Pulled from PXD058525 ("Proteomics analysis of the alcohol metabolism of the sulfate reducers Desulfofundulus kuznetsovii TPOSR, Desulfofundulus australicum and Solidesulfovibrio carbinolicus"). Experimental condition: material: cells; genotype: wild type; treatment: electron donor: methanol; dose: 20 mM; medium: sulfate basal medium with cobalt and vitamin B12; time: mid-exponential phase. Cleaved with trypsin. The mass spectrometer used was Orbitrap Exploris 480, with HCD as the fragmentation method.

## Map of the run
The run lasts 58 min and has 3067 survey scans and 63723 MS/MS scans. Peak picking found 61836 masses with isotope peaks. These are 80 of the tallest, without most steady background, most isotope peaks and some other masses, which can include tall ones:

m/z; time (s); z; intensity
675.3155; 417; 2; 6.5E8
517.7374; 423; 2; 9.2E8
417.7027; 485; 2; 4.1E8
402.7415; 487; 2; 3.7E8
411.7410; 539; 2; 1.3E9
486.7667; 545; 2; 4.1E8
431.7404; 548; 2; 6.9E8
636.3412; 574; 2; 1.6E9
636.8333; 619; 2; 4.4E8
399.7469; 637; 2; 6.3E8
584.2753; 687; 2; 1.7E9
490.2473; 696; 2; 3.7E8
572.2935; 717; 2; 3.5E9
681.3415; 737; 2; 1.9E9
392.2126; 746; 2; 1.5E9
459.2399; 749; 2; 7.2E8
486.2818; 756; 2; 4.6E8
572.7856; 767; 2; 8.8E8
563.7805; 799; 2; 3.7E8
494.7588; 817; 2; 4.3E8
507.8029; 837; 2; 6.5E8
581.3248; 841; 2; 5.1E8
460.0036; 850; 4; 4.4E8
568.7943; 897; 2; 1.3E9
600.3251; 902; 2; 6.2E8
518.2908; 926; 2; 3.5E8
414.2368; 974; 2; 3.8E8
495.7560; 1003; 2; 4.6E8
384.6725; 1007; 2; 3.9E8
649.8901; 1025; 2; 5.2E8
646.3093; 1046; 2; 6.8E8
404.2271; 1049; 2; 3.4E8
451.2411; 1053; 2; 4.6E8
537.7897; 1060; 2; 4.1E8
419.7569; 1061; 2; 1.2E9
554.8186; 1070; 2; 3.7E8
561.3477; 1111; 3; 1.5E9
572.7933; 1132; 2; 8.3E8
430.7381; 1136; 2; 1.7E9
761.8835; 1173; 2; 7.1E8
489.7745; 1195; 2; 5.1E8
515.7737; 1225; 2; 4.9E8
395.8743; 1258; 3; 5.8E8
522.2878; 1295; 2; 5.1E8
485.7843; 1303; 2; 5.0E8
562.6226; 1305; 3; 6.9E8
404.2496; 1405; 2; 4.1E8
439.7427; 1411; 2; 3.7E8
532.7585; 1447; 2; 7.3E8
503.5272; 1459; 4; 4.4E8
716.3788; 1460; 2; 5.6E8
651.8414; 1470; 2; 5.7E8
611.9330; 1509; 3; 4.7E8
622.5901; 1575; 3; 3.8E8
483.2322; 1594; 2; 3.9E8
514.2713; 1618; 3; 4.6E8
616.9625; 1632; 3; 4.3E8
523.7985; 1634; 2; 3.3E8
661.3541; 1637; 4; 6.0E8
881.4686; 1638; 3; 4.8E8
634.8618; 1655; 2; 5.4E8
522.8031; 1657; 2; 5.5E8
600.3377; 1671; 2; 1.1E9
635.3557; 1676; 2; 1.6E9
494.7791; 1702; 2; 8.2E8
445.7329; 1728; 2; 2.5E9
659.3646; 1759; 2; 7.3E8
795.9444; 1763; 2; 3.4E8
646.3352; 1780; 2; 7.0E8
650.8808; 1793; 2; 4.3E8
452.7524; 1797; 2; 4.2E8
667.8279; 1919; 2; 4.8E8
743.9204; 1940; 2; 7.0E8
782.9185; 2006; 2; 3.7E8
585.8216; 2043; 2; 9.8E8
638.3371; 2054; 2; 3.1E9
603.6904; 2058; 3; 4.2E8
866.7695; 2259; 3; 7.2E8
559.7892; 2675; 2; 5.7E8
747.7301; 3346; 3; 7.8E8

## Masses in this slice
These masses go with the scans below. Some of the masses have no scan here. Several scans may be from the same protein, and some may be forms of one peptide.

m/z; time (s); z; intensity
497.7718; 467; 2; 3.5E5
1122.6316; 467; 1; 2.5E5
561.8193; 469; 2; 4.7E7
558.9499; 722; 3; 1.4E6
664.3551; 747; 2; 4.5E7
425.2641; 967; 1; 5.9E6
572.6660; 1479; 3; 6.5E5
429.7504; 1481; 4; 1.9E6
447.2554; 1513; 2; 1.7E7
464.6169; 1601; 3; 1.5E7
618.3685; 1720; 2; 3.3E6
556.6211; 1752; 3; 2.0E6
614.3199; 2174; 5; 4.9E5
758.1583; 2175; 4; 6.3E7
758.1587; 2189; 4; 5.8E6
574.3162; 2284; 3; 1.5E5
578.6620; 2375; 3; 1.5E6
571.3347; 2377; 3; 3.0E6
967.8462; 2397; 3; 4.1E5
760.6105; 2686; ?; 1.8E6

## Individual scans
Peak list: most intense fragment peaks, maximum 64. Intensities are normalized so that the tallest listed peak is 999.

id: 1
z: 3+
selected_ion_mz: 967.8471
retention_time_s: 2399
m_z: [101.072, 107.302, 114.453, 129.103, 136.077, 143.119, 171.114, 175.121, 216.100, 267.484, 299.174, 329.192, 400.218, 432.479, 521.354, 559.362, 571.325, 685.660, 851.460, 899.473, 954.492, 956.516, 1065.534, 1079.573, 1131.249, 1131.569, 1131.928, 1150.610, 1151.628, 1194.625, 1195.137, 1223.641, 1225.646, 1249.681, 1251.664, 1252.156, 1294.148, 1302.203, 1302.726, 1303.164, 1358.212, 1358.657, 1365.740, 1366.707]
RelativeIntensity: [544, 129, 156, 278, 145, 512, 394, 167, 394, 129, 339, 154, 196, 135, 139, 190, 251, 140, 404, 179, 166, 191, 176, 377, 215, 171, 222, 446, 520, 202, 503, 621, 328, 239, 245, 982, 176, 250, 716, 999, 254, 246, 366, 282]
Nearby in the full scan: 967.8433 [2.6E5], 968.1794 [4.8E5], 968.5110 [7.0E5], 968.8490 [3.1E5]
Fragment matches:
mz,ion
175.12,y1 +R
559.36,y5
851.46,y7 +YE
1079.57,y9 +ID
1150.61,y10 +A
1249.68,y11 +V
1194.63,y23(2+)
1251.66,y25(2+) +GG
171.11,b2 +AV
299.17,b3 +Q
400.22,b4 +T
143.12,a2
216.10,int(TGG)
101.07,Imm-Q
136.08,Imm-Y
1195.14,y23(2+) isotope
Proposed sequence: AVQTGGPSGGALANKDLDVAIDYESLIAR 0.90
From: NADH-quinone oxidoreductase subunit F (C3Y92_00835, A0A4P6HFD4, Solidesulfovibrio carbinolicus)

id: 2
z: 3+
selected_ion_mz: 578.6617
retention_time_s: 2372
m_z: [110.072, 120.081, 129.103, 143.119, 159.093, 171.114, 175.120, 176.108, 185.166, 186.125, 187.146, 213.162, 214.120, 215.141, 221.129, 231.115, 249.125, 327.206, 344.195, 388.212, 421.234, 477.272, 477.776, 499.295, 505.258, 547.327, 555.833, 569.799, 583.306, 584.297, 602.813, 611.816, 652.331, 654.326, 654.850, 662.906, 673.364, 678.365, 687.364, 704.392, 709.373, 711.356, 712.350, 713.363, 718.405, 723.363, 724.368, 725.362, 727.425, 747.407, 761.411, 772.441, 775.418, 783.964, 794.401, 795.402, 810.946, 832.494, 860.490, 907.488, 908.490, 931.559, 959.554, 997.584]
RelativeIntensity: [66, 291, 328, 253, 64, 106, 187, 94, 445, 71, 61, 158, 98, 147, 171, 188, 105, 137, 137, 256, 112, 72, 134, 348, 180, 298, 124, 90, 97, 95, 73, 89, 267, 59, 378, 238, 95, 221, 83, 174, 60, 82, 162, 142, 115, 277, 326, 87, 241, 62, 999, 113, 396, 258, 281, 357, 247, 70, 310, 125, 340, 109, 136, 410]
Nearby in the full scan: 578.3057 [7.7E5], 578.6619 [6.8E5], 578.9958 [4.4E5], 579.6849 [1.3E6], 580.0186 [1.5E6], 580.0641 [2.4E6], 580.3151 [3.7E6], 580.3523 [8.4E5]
Fragment matches:
mz,ion
175.12,y1 +R
547.33,y5
678.37,y6 +M
775.42,y7 +P
388.21,y7(2+)
569.80,y10(2+) +IE[Cation:Na]V
654.85,y12(2+) +GL
704.39,y13(2+) +V
761.41,y14(2+) +N
810.95,y15(2+) +V
213.16,b2 +IV
327.21,b3 +N
860.49,b8
959.55,b9 +V
186.13,y3-H2O(2+)
185.17,a2
832.49,a8
931.56,a9
477.27,int(LIE[Cation:Na]V)
Proposed sequence: IVNVGLIEVPMGTTLR plus a sodium ion in place of a proton (+21.982 Da), site not determined 0.90
From: NADH-quinone oxidoreductase subunit F (C3Y92_00835, A0A4P6HFD4, Solidesulfovibrio carbinolicus)

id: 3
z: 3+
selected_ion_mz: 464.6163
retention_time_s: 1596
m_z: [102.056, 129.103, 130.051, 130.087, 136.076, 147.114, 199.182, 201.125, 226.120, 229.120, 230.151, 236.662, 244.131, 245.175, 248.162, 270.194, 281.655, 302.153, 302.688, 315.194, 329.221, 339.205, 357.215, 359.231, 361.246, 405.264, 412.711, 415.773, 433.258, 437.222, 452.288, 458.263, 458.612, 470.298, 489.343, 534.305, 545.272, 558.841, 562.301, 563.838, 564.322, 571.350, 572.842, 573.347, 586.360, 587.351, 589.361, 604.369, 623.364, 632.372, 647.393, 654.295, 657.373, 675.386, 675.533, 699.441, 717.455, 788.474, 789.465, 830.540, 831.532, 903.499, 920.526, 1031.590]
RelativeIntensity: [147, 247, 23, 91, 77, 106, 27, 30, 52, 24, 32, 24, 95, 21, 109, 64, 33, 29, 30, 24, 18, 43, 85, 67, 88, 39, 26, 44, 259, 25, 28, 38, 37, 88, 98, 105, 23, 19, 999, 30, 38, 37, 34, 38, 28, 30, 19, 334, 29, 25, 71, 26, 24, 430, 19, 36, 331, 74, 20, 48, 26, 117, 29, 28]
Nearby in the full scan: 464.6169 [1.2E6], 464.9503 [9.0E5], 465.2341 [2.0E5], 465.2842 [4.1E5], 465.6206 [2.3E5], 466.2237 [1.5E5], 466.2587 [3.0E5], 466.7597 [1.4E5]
Fragment matches:
mz,ion
147.11,y1 +K
248.16,y2 +T
361.25,y3 +I
489.34,y4 +K
245.18,y4(2+)
604.37,y5 +D
302.69,y5(2+)
717.46,y6 +L
359.23,y6(2+)
830.54,y7 +I
415.77,y7(2+)
270.19,b2 +RL
433.26,b3 +Y
562.30,b4 +E
281.66,b4(2+)
675.39,b5 +I
788.47,b6 +L
903.50,b7 +D
1031.59,b8 +K
572.84,b9(2+) +I
623.36,b10(2+) +T
129.10,y1-H2O
130.09,y1-NH3
230.15,y2-H2O
236.66,y4-NH3(2+)
586.36,y5-H2O
699.44,y6-H2O
545.27,b4-NH3
657.37,b5-H2O
563.84,b9-H2O(2+)
405.26,a3
534.31,a4
647.39,a5
458.61,precursor-H2O(3+)
201.13,int(LD-CO)
229.12,int(LD)
244.13,int(DK)
357.22,int(LDK)
458.26,int(DKIT)
470.30,int(ILDK)
102.06,Imm-E
136.08,Imm-Y
573.35,b9(2+) isotope
Proposed sequence: RLYEILDKITK 0.99
From: NADH-quinone oxidoreductase subunit F (C3Y92_00835, A0A4P6HFD4, Solidesulfovibrio carbinolicus)

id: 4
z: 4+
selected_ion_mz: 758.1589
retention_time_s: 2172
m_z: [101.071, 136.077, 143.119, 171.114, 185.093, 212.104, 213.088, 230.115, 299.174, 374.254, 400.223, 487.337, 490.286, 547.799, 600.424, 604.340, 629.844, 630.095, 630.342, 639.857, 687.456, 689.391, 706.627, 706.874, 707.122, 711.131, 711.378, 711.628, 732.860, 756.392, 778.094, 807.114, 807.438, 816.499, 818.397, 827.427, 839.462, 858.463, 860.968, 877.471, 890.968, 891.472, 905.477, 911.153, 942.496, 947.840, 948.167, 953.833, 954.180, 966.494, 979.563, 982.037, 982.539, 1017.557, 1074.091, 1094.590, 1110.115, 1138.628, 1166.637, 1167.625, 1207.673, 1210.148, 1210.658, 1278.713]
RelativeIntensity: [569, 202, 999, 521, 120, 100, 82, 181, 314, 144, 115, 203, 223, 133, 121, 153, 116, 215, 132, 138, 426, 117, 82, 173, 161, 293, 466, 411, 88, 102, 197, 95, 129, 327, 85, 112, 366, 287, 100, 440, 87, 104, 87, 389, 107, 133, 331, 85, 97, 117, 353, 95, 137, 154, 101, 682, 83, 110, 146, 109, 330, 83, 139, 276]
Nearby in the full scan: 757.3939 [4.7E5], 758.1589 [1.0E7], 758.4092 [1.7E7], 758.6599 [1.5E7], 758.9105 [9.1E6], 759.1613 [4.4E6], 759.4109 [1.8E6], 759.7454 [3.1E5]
Against scan 1, the neutral mass is about 128.09 Da heavier. Shared peaks include scan 1's b2, b3 and b4. Moved by the same mass: that scan's y5 to 687.46 (y6 here), y7 to 979.56 (y8 here), y9 to 1207.67 (y10 here), y10 to 1278.71 (y11 here).
Fragment matches:
mz,ion
374.25,y3 +ARK
487.34,y4 +I
600.42,y5 +L
687.46,y6 +S
816.50,y7 +E
979.56,y8 +Y
490.29,y8(2+)
1094.59,y9 +D
547.80,y9(2+)
1207.67,y10 +I
604.34,y10(2+)
1278.71,y11 +A
639.86,y11(2+)
689.39,y12(2+) +V
860.97,y15(2+) +DLD
982.04,y17(2+) +NK
1017.56,y18(2+) +A
1074.09,y19(2+) +L
1166.64,y22(2+) +GGA
778.09,y22(3+)
1210.15,y23(2+) +S
807.11,y23(3+)
839.46,y24(3+) +P
858.46,y25(3+) +G
877.47,y26(3+) +G
911.15,y27(3+) +T
953.83,y28(3+) +Q
171.11,b2 +AV
299.17,b3 +Q
400.22,b4 +T
143.12,a2
185.09,int(PS)
212.10,int(GGP)
230.12,int(QT)
101.07,Imm-Q
136.08,Imm-Y
982.54,y17(2+) isotope
1210.66,y23(2+) isotope
Proposed sequence: AVQTGGPSGGALANKDLDVAIDYESLIARK 0.99
From: NADH-quinone oxidoreductase subunit F (C3Y92_00835, A0A4P6HFD4, Solidesulfovibrio carbinolicus)

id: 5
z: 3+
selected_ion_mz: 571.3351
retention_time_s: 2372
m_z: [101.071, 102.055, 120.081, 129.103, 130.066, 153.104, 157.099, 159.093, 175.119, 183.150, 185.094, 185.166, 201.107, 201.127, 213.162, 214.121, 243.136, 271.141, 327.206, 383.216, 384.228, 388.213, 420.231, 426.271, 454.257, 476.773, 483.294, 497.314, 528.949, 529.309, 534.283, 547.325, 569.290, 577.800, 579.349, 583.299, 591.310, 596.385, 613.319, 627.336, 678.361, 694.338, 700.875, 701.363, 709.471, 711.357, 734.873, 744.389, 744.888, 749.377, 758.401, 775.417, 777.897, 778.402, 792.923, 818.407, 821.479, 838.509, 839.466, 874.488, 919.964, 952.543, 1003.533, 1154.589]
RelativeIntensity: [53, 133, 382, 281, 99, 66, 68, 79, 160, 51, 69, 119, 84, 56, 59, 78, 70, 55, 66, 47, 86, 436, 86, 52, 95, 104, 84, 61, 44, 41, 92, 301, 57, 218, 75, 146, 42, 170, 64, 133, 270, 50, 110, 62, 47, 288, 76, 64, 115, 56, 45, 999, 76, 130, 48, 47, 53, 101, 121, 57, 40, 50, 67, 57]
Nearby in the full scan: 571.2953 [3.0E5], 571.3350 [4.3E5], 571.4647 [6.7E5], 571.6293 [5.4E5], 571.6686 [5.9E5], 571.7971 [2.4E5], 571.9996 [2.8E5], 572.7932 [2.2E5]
Relative to scan 2, the neutral mass is about 21.98 Da lighter. Recurring here: that scan's b2, b3, y1, y5, y6, y7 and y7(2+). Moved by the same mass: scan 2's b8 to 838.51.
Fragment matches:
mz,ion
175.12,y1 +R
547.33,y5
678.36,y6 +M
775.42,y7 +P
388.21,y7(2+)
874.49,y8 +V
1003.53,y9 +E
213.16,b2 +IV
327.21,b3 +N
426.27,b4 +V
483.29,b5 +G
596.39,b6 +L
709.47,b7 +I
838.51,b8 +E
529.31,y5-H2O
758.40,y7-NH3
579.35,b6-NH3
821.48,b8-NH3
185.17,a2
129.10,int(VG-CO)
157.10,int(VG)
214.12,int(VN)
243.14,int(IE)
271.14,int(NVG)
384.23,int(NVGL)
102.06,Imm-E
Proposed sequence: IVNVGLIEVPMGTTLR 0.99
From: NADH-quinone oxidoreductase subunit F (C3Y92_00835, A0A4P6HFD4, Solidesulfovibrio carbinolicus)

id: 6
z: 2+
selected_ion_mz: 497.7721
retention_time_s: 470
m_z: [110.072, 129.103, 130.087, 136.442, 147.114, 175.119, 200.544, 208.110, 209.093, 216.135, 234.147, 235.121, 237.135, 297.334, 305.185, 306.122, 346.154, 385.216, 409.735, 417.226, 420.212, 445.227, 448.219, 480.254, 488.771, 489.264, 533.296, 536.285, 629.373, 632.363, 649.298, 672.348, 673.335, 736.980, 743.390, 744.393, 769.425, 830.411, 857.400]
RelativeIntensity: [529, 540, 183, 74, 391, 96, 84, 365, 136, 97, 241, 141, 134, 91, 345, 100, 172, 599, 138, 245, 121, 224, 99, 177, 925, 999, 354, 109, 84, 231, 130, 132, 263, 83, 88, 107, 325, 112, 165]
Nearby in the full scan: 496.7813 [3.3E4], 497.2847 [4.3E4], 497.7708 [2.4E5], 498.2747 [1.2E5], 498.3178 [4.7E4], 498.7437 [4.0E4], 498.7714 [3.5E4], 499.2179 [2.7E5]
Fragment matches:
mz,ion
147.11,y1 +K
234.15,y2 +S
305.19,y3 +A
420.21,y4 +D
533.30,y5 +I
632.36,y6 +V
769.43,y7 +H
385.22,y7(2+)
129.10,y1-H2O
130.09,y1-NH3
216.14,y2-H2O
208.11,b2-H2O
209.09,b2-NH3
346.15,b3-NH3
445.23,b4-NH3
672.35,b6-H2O
673.34,b6-NH3
743.39,b7-H2O
830.41,b8-H2O
488.77,precursor-H2O(2+)
489.26,precursor-NH3(2+)
235.12,int(PH)
237.14,int(HV)
110.07,Imm-H
Proposed sequence: QPHVIDASK 0.99
From: NADH-quinone oxidoreductase subunit F (C3Y92_00835, A0A4P6HFD4, Solidesulfovibrio carbinolicus)

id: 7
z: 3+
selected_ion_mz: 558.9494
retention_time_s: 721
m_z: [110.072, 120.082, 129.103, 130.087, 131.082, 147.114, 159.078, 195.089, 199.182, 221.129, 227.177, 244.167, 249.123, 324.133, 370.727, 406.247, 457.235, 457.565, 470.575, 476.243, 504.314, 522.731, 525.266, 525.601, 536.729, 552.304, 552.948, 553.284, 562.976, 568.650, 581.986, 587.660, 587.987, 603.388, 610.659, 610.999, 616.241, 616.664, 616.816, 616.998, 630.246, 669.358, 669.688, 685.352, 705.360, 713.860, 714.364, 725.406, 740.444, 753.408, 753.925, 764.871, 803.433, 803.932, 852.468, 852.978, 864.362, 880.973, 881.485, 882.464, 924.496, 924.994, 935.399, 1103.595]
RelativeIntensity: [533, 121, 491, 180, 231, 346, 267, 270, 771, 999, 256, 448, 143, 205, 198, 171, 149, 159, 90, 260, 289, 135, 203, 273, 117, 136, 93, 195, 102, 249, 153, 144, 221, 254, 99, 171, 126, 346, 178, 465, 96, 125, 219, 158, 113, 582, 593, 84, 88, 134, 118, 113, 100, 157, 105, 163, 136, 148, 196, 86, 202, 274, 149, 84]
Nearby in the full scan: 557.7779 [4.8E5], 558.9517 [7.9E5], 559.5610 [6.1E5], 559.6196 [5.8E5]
Fragment matches:
mz,ion
147.11,y1 +K
504.31,y4 +TQK
603.39,y5 +V
740.44,y6 +H
370.73,y6(2+)
406.25,y7(2+) +A
1103.60,y9 +YE
552.30,y9(2+)
616.82,y10(2+) +E
685.35,y11(2+) +H
457.24,y11(3+)
713.86,y12(2+) +G
476.24,y12(3+)
525.27,y13(3+) +F
249.12,b2 +TF
864.36,b7
935.40,b8 +A
536.73,b9(2+) +H
764.87,b13(2+)
129.10,y1-H2O
130.09,y1-NH3
705.36,y12-NH3(2+)
221.13,a2
552.95,precursor-H2O(3+)
553.28,precursor-NH3(3+)
324.13,int(GHE)
110.07,Imm-H
120.08,Imm-F
457.57,y11(3+) isotope
525.60,y13(3+) isotope
714.36,y12(2+) isotope
Proposed sequence: TFGHEYEAHVTQKK 0.99
From: NADH-quinone oxidoreductase subunit F (C3Y92_00835, A0A4P6HFD4, Solidesulfovibrio carbinolicus)

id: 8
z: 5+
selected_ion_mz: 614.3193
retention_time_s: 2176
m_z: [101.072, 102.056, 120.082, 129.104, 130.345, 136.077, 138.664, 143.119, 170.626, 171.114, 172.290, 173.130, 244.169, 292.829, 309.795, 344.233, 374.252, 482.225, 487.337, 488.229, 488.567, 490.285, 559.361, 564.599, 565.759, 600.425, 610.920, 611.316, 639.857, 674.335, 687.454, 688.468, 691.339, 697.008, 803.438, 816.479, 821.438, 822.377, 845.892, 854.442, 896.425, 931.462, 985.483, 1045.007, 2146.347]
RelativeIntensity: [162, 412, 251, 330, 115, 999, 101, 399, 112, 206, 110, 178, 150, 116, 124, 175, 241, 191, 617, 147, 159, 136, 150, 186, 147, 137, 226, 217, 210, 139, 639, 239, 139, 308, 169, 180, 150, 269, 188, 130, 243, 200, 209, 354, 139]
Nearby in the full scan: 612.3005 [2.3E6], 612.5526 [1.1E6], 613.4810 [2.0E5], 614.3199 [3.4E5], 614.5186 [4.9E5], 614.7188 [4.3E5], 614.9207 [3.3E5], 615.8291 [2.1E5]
Fragment matches:
mz,ion
374.25,y3 +ARK
487.34,y4 +I
244.17,y4(2+)
600.43,y5 +L
687.45,y6 +S
344.23,y6(2+)
490.29,y8(2+) +YE
639.86,y11(2+) +AID
803.44,y14(2+) +LDV
171.11,b2 +AV
611.32,b7
845.89,b18(2+)
1045.01,b22(2+)
129.10,y1-H2O
143.12,a2
610.92,precursor-NH3(5+)
101.07,Imm-Q
102.06,Imm-E
136.08,Imm-Y
Proposed sequence: AVQTGGPSGGALANKDLDVAIDYESLIARK, carrying a potassium ion in place of a proton (+37.956 Da) at an undetermined site 0.40
From: NADH-quinone oxidoreductase subunit F (C3Y92_00835, A0A4P6HFD4, Solidesulfovibrio carbinolicus), if the peptide is right

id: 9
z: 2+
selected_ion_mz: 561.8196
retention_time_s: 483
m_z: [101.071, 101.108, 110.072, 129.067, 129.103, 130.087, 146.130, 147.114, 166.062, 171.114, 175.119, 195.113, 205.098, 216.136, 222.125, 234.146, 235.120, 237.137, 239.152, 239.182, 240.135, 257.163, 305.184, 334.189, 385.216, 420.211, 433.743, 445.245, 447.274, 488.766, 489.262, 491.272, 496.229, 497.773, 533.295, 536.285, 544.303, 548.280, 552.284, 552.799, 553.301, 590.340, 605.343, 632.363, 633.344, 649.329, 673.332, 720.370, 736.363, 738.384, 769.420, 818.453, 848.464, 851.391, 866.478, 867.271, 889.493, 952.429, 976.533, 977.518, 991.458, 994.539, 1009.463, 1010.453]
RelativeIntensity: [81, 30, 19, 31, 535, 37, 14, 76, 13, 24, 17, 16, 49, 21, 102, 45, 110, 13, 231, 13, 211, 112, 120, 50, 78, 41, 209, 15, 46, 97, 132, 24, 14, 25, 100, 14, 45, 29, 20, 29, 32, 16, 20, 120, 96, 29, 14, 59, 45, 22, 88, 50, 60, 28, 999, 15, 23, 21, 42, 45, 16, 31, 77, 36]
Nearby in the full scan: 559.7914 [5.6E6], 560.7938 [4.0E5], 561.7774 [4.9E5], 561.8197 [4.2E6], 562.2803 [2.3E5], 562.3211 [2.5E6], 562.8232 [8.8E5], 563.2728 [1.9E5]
Against scan 6, the neutral mass is about 128.10 Da heavier. The peaks in common include that scan's y1, y2, y3, y4, y5, y6, y7 and y7(2+).
Fragment matches:
mz,ion
147.11,y1 +K
234.15,y2 +S
305.18,y3 +A
420.21,y4 +D
533.30,y5 +I
632.36,y6 +V
769.42,y7 +H
385.22,y7(2+)
866.48,y8 +P
433.74,y8(2+)
994.54,y9 +Q
497.77,y9(2+)
257.16,b2 +KQ
491.27,b4 +PH
590.34,b5 +V
818.45,b7 +ID
889.49,b8 +A
445.25,b8(2+)
976.53,b9 +S
488.77,b9(2+)
129.10,y1-H2O
130.09,y1-NH3
216.14,y2-H2O
848.46,y8-H2O
977.52,y9-NH3
489.26,y9-NH3(2+)
239.15,b2-H2O
240.14,b2-NH3
101.11,a1
553.30,precursor-NH3(2+)
235.12,int(PH)
237.14,int(HV)
334.19,int(PHV)
447.27,int(PHVI)
101.07,Imm-Q
110.07,Imm-H
Proposed sequence: KQPHVIDASK 0.99
From: NADH-quinone oxidoreductase subunit F (C3Y92_00835, A0A4P6HFD4, Solidesulfovibrio carbinolicus)

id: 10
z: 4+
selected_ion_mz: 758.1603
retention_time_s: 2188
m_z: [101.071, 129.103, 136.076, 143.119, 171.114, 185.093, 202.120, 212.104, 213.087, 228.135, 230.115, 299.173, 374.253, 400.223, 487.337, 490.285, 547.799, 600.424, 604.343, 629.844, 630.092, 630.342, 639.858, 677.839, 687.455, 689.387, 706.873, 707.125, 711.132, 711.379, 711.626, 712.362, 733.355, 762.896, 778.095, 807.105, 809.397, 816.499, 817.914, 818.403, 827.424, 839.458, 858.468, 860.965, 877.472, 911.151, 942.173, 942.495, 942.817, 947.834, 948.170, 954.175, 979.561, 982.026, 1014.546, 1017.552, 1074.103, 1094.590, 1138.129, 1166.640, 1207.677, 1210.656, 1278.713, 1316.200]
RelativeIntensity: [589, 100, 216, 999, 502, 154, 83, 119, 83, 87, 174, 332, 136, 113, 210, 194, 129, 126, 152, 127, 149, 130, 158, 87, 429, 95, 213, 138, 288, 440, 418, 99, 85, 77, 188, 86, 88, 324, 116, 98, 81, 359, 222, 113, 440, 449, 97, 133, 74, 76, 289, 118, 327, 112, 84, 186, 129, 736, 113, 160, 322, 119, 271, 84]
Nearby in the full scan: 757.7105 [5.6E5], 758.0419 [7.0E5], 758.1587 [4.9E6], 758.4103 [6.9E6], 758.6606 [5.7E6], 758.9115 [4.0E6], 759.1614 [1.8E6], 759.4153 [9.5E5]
The same precursor as scan 4 and at about the same time. Recurring here: scan 4's y19(2+), y22(2+), y22(3+), y23(3+), y24(3+), y25(3+), y26(3+) and y27(3+).
Fragment matches:
mz,ion
374.25,y3 +ARK
487.34,y4 +I
600.42,y5 +L
687.46,y6 +S
816.50,y7 +E
979.56,y8 +Y
490.29,y8(2+)
1094.59,y9 +D
547.80,y9(2+)
1207.68,y10 +I
604.34,y10(2+)
1278.71,y11 +A
639.86,y11(2+)
689.39,y12(2+) +V
860.97,y15(2+) +DLD
982.03,y17(2+) +NK
1017.55,y18(2+) +A
1074.10,y19(2+) +L
1138.13,y21(2+) +GA
1166.64,y22(2+) +G
778.10,y22(3+)
807.11,y23(3+) +S
839.46,y24(3+) +P
858.47,y25(3+) +G
877.47,y26(3+) +G
911.15,y27(3+) +T
171.11,b2 +AV
299.17,b3 +Q
400.22,b4 +T
129.10,y1-H2O
817.91,b18-H2O(2+)
818.40,b18-NH3(2+)
143.12,a2
185.09,int(PS)
202.12,int(QT-CO)
212.10,int(GGP)
228.14,int(VQ)
230.12,int(QT)
101.07,Imm-Q
136.08,Imm-Y
Proposed sequence: AVQTGGPSGGALANKDLDVAIDYESLIARK 0.99
From: NADH-quinone oxidoreductase subunit F (C3Y92_00835, A0A4P6HFD4, Solidesulfovibrio carbinolicus)

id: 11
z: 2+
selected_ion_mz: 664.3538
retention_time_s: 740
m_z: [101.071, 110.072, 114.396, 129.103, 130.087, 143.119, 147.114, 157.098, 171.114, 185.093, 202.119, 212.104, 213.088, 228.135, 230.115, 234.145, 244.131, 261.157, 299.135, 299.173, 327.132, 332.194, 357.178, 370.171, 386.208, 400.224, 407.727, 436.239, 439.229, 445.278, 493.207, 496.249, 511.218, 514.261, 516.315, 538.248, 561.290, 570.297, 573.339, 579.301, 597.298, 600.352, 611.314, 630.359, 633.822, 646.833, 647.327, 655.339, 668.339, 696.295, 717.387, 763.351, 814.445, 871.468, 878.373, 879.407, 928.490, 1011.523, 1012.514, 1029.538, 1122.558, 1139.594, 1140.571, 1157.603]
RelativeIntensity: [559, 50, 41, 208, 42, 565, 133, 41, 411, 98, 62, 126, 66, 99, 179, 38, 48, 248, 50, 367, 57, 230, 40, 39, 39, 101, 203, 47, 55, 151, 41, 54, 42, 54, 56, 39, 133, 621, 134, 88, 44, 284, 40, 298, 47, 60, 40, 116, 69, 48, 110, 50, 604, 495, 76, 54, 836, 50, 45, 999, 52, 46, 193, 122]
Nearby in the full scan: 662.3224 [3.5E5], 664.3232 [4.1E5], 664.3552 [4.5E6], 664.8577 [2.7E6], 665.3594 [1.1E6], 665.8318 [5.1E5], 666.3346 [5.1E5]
Compared with scan 1, this peptide measures about 1573.83 Da lighter. The peaks in common include that scan's b2, b3 and b4.
Fragment matches:
mz,ion
147.11,y1 +K
261.16,y2 +N
332.19,y3 +A
445.28,y4 +L
516.32,y5 +A
573.34,y6 +G
630.36,y7 +G
717.39,y8 +S
814.45,y9 +P
407.73,y9(2+)
871.47,y10 +G
436.24,y10(2+)
928.49,y11 +G
1029.54,y12 +T
1157.60,y13 +Q
579.30,y13(2+)
171.11,b2 +AV
299.17,b3 +Q
400.22,b4 +T
514.26,b6 +GG
611.31,b7 +P
129.10,y1-H2O
130.09,y1-NH3
244.13,y2-NH3
1011.52,y12-H2O
1012.51,y12-NH3
1139.59,y13-H2O
1140.57,y13-NH3
570.30,y13-H2O(2+)
439.23,b5-H2O
496.25,b6-H2O
143.12,a2
157.10,int(PS-CO)
185.09,int(PS)
202.12,int(QT-CO)
212.10,int(GGP)
228.14,int(VQ)
230.12,int(QT)
299.14,int(GGPS)
370.17,int(PSGGA)
386.21,int(VQTG)
101.07,Imm-Q
Proposed sequence: AVQTGGPSGGALANK 0.99
From: NADH-quinone oxidoreductase subunit F (C3Y92_00835, A0A4P6HFD4, Solidesulfovibrio carbinolicus)

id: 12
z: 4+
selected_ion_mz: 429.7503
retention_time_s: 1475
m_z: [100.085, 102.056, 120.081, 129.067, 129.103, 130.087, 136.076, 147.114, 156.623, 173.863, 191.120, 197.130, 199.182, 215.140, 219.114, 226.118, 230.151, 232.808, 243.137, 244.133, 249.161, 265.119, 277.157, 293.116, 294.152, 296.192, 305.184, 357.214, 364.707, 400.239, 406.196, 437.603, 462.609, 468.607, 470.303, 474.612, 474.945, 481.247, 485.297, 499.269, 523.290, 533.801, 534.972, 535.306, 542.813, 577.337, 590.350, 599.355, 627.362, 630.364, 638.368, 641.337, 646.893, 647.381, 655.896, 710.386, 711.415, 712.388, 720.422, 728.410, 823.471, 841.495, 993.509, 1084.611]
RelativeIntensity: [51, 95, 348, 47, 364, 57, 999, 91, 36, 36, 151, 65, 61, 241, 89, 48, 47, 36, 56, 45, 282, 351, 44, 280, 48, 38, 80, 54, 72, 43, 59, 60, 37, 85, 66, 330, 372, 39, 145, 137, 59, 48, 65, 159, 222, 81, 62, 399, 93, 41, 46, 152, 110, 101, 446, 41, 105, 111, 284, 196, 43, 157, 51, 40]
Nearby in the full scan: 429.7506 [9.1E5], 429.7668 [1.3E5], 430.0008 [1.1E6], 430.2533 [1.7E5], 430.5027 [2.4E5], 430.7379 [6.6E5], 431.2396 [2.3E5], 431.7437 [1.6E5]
Fragment matches:
mz,ion
147.11,y1 +K
305.18,y3 +GT
499.27,y5 +GH
627.36,y6 +K
728.41,y7 +T
364.71,y7(2+)
841.50,y8 +I
485.30,y9(2+) +K
1084.61,y10 +D
542.81,y10(2+)
599.36,y11(2+) +L
655.90,y12(2+) +I
437.60,y12(3+)
720.42,y13(2+) +E
534.97,y14(3+) +Y
277.16,b2 +LY
406.20,b3 +E
129.10,y1-H2O
130.09,y1-NH3
230.15,y2-H2O
481.25,y5-H2O
823.47,y8-H2O
533.80,y10-H2O(2+)
590.35,y11-H2O(2+)
646.89,y12-H2O(2+)
647.38,y12-NH3(2+)
711.42,y13-H2O(2+)
249.16,a2
197.13,int(IT-H2O)
215.14,int(IT)
243.14,int(EI)
244.13,int(DK)
265.12,int(YE-CO)
293.12,int(YE)
357.21,int(LDK)
470.30,int(ILDK)
102.06,Imm-E
136.08,Imm-Y
Proposed sequence: LYEILDKITKGHGTK 0.99
From: NADH-quinone oxidoreductase subunit F (C3Y92_00835, A0A4P6HFD4, Solidesulfovibrio carbinolicus)

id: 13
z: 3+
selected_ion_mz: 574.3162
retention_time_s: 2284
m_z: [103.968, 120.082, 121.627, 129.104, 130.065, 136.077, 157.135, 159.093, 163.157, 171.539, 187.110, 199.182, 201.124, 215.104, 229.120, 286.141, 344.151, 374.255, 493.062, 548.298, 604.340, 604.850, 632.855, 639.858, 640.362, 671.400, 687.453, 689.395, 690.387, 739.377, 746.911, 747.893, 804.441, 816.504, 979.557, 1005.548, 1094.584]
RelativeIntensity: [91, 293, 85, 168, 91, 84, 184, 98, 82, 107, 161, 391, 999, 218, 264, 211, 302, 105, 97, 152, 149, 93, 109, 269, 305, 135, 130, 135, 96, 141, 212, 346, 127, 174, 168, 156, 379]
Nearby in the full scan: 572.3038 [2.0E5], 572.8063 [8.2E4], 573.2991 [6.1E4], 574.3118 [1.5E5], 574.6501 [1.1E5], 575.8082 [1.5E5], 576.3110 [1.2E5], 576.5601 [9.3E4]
Relative to scan 4, the neutral mass is about 1308.68 Da lighter. Shared peaks include that scan's y3, y6, y7, y8, y9, y10(2+), y11(2+) and y12(2+).
Fragment matches:
mz,ion
374.26,y3 +ARK
687.45,y6 +SLI
816.50,y7 +E
979.56,y8 +Y
1094.58,y9 +D
604.34,y10(2+) +I
639.86,y11(2+) +A
689.40,y12(2+) +V
746.91,y13(2+) +D
229.12,b2 +DL
344.15,b3 +D
129.10,y1-H2O
201.12,a2
187.11,int(DV-CO)
215.10,int(DV)
286.14,int(DVA)
136.08,Imm-Y
640.36,y11(2+) isotope
Proposed sequence: DLDVAIDYESLIARK 0.90
From: NADH-quinone oxidoreductase subunit F (C3Y92_00835, A0A4P6HFD4, Solidesulfovibrio carbinolicus)

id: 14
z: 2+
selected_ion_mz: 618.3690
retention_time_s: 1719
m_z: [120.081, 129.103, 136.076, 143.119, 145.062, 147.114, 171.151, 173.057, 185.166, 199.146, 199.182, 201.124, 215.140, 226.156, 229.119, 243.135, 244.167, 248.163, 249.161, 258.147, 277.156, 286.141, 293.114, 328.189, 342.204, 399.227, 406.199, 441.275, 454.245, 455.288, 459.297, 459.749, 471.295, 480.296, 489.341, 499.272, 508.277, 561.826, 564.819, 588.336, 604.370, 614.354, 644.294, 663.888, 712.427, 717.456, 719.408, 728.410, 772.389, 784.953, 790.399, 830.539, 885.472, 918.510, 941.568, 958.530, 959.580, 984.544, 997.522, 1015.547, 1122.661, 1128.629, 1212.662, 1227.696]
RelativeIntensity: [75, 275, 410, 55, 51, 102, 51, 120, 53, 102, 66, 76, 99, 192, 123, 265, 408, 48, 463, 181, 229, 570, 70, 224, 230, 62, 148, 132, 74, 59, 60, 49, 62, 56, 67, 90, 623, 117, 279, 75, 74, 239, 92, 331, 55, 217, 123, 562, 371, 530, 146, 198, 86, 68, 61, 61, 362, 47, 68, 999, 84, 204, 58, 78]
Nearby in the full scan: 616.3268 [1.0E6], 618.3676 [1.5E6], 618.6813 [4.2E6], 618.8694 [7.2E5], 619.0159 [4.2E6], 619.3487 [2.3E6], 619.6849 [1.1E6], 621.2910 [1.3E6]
Against scan 3, the neutral mass is about 156.10 Da lighter. Shared peaks include scan 3's y1, y2, y4, y5, y6 and y7. Shifted by that mass: scan 3's b3 to 277.16 (b2 here), b4 to 406.20 (b3 here).
Fragment matches:
mz,ion
147.11,y1 +K
248.16,y2 +T
489.34,y4 +KI
604.37,y5 +D
717.46,y6 +L
830.54,y7 +I
959.58,y8 +E
480.30,y8(2+)
561.83,y9(2+) +Y
277.16,b2 +LY
406.20,b3 +E
129.10,y1-H2O
941.57,y8-H2O
614.35,b5-H2O
249.16,a2
342.20,int(ILD)
136.08,Imm-Y
Proposed sequence: LYEILDKITK 0.99
From: NADH-quinone oxidoreductase subunit F (C3Y92_00835, A0A4P6HFD4, Solidesulfovibrio carbinolicus)
Likely also present: DGLLEVVLPKSDESKPK (3+), giving b2 173.06, y2 244.17, b3 286.14, b4 399.23, y4 459.30, y5 588.34, y7 790.40, y9 1015.55, y10 1128.63, y11 1227.70

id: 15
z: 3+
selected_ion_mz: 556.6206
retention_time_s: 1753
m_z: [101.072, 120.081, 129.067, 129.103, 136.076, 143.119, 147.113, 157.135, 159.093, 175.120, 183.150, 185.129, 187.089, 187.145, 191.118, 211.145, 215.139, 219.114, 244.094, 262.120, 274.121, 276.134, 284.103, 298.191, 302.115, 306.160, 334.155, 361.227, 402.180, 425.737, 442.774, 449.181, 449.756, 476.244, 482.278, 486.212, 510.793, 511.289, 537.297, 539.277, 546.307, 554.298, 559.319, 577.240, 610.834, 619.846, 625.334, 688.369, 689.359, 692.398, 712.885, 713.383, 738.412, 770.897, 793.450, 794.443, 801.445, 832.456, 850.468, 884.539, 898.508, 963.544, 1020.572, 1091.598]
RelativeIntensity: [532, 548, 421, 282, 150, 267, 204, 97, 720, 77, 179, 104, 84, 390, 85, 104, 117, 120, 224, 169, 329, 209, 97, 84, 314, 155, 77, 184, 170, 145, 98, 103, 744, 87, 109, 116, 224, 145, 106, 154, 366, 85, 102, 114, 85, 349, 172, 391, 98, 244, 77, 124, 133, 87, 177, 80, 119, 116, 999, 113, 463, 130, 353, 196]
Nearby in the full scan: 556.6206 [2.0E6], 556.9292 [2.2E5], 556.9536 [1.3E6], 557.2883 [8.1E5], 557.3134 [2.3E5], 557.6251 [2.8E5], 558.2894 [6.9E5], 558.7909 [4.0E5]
Fragment matches:
mz,ion
147.11,y1 +K
692.40,y7
793.45,y8 +T
850.47,y9 +G
425.74,y9(2+)
963.54,y10 +I
482.28,y10(2+)
1020.57,y11 +G
510.79,y11(2+)
1091.60,y12 +A
546.31,y12(2+)
619.85,y13(2+) +F
712.89,y14(2+) +W
129.07,b2 +GA
244.09,b3 +D
577.24,b5 +WF
129.10,y1-H2O
832.46,y9-H2O
537.30,y12-H2O(2+)
610.83,y13-H2O(2+)
101.07,a2
191.12,int(FA-CO)
219.11,int(FA)
274.12,int(DW-CO)
276.13,int(FAG)
302.12,int(DW)
306.16,int(WF-CO)
334.16,int(WF)
449.18,int(DWF)
120.08,Imm-F
159.09,Imm-W
713.38,y14(2+) isotope
Proposed sequence: GADWFAGIGTATSKGTK 0.99
From: NADH-quinone oxidoreductase subunit F (C3Y92_00835, A0A4P6HFD4, Solidesulfovibrio carbinolicus)
Likely also present: TIPIEEALAR (2+), giving y1 175.12, b2 215.14, y5 559.32, y6 688.37, y7 801.45, y8 898.51

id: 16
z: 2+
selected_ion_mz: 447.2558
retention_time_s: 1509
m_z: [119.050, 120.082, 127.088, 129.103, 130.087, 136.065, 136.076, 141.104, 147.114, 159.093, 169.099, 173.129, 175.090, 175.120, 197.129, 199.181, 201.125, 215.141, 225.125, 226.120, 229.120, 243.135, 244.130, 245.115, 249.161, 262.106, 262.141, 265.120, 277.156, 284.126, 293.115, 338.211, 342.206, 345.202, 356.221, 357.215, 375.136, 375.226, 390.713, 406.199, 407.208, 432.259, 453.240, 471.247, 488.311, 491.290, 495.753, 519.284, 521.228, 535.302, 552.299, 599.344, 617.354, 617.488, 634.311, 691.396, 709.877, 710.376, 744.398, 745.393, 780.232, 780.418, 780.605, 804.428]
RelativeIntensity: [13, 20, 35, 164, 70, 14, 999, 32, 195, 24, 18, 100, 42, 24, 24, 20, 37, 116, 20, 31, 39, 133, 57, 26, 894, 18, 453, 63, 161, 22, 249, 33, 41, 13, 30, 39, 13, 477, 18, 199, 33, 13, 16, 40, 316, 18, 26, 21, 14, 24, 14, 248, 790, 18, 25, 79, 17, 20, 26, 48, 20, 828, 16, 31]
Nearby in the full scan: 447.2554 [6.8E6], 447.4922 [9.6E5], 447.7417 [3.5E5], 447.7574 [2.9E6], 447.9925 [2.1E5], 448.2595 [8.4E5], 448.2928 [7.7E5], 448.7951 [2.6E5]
Relative to scan 14, the neutral mass is about 342.23 Da lighter. Recurring here: that scan's b2, b3 and y1. Shifted by that mass, divided by the ion's charge: that scan's y5 to 262.14 (y2 here), y6 to 375.23 (y3 here), y7 to 488.31 (y4 here), y8 to 617.35 (y5 here), y9(2+) to 390.71 (y6(2+) here).
Fragment matches:
mz,ion
147.11,y1 +K
262.14,y2 +D
375.23,y3 +L
488.31,y4 +I
617.35,y5 +E
780.42,y6 +Y
390.71,y6(2+)
277.16,b2 +LY
406.20,b3 +E
519.28,b4 +I
129.10,y1-H2O
130.09,y1-NH3
244.13,y2-H2O
245.12,y2-NH3
357.22,y3-H2O
599.34,y5-H2O
249.16,a2
491.29,a4
201.13,int(LD-CO)
215.14,int(EI-CO)
225.13,int(EI-H2O)
229.12,int(LD)
243.14,int(EI)
265.12,int(YE-CO)
293.12,int(YE)
338.21,int(EIL-H2O)
342.21,int(ILD)
356.22,int(EIL)
471.25,int(EILD)
136.08,Imm-Y
Proposed sequence: LYEILDK 0.99
From: NADH-quinone oxidoreductase subunit F (C3Y92_00835, A0A4P6HFD4, Solidesulfovibrio carbinolicus)

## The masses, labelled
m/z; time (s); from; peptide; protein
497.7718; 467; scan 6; QPHVIDASK; NADH-quinone oxidoreductase subunit F (A0A4P6HFD4)
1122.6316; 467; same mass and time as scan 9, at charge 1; KQPHVIDASK; NADH-quinone oxidoreductase subunit F (A0A4P6HFD4)
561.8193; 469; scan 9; KQPHVIDASK; NADH-quinone oxidoreductase subunit F (A0A4P6HFD4)
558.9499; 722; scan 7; TFGHEYEAHVTQKK; NADH-quinone oxidoreductase subunit F (A0A4P6HFD4)
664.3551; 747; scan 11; AVQTGGPSGGALANK; NADH-quinone oxidoreductase subunit F (A0A4P6HFD4)
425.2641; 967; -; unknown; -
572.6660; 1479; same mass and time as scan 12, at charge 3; LYEILDKITKGHGTK; NADH-quinone oxidoreductase subunit F (A0A4P6HFD4)
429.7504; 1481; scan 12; LYEILDKITKGHGTK; NADH-quinone oxidoreductase subunit F (A0A4P6HFD4)
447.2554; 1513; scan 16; LYEILDK; NADH-quinone oxidoreductase subunit F (A0A4P6HFD4)
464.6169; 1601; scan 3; RLYEILDKITK; NADH-quinone oxidoreductase subunit F (A0A4P6HFD4)
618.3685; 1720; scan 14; LYEILDKITK; NADH-quinone oxidoreductase subunit F (A0A4P6HFD4)
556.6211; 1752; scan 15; GADWFAGIGTATSKGTK; NADH-quinone oxidoreductase subunit F (A0A4P6HFD4)
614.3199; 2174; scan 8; AVQTGGPSGGALANKDLDVAIDYESLIARK + a potassium ion in place of a proton (+37.956 Da) (site open) (only a guess); NADH-quinone oxidoreductase subunit F (A0A4P6HFD4), if the peptide is right
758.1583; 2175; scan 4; AVQTGGPSGGALANKDLDVAIDYESLIARK; NADH-quinone oxidoreductase subunit F (A0A4P6HFD4)
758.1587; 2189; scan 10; AVQTGGPSGGALANKDLDVAIDYESLIARK; NADH-quinone oxidoreductase subunit F (A0A4P6HFD4)
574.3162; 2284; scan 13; DLDVAIDYESLIARK; NADH-quinone oxidoreductase subunit F (A0A4P6HFD4)
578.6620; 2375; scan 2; IVNVGLIEVPMGTTLR, carrying a sodium ion in place of a proton (+21.982 Da) at an undetermined site; NADH-quinone oxidoreductase subunit F (A0A4P6HFD4)
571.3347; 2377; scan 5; IVNVGLIEVPMGTTLR; NADH-quinone oxidoreductase subunit F (A0A4P6HFD4)
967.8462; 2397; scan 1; AVQTGGPSGGALANKDLDVAIDYESLIAR; NADH-quinone oxidoreductase subunit F (A0A4P6HFD4)
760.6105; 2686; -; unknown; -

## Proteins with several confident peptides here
- Scans 1, 2, 3, 4, 5, 6, 7, 9, 10, 11, 12, 13, 14, 15 and 16: 13 peptides of NADH-quinone oxidoreductase subunit F (C3Y92_00835, A0A4P6HFD4, Solidesulfovibrio carbinolicus). These scans cover residues 229-245, 253-268, 286-315, 360-375, 410-423 and 462-471 of its 490 residues. Scan 8 may belong here too.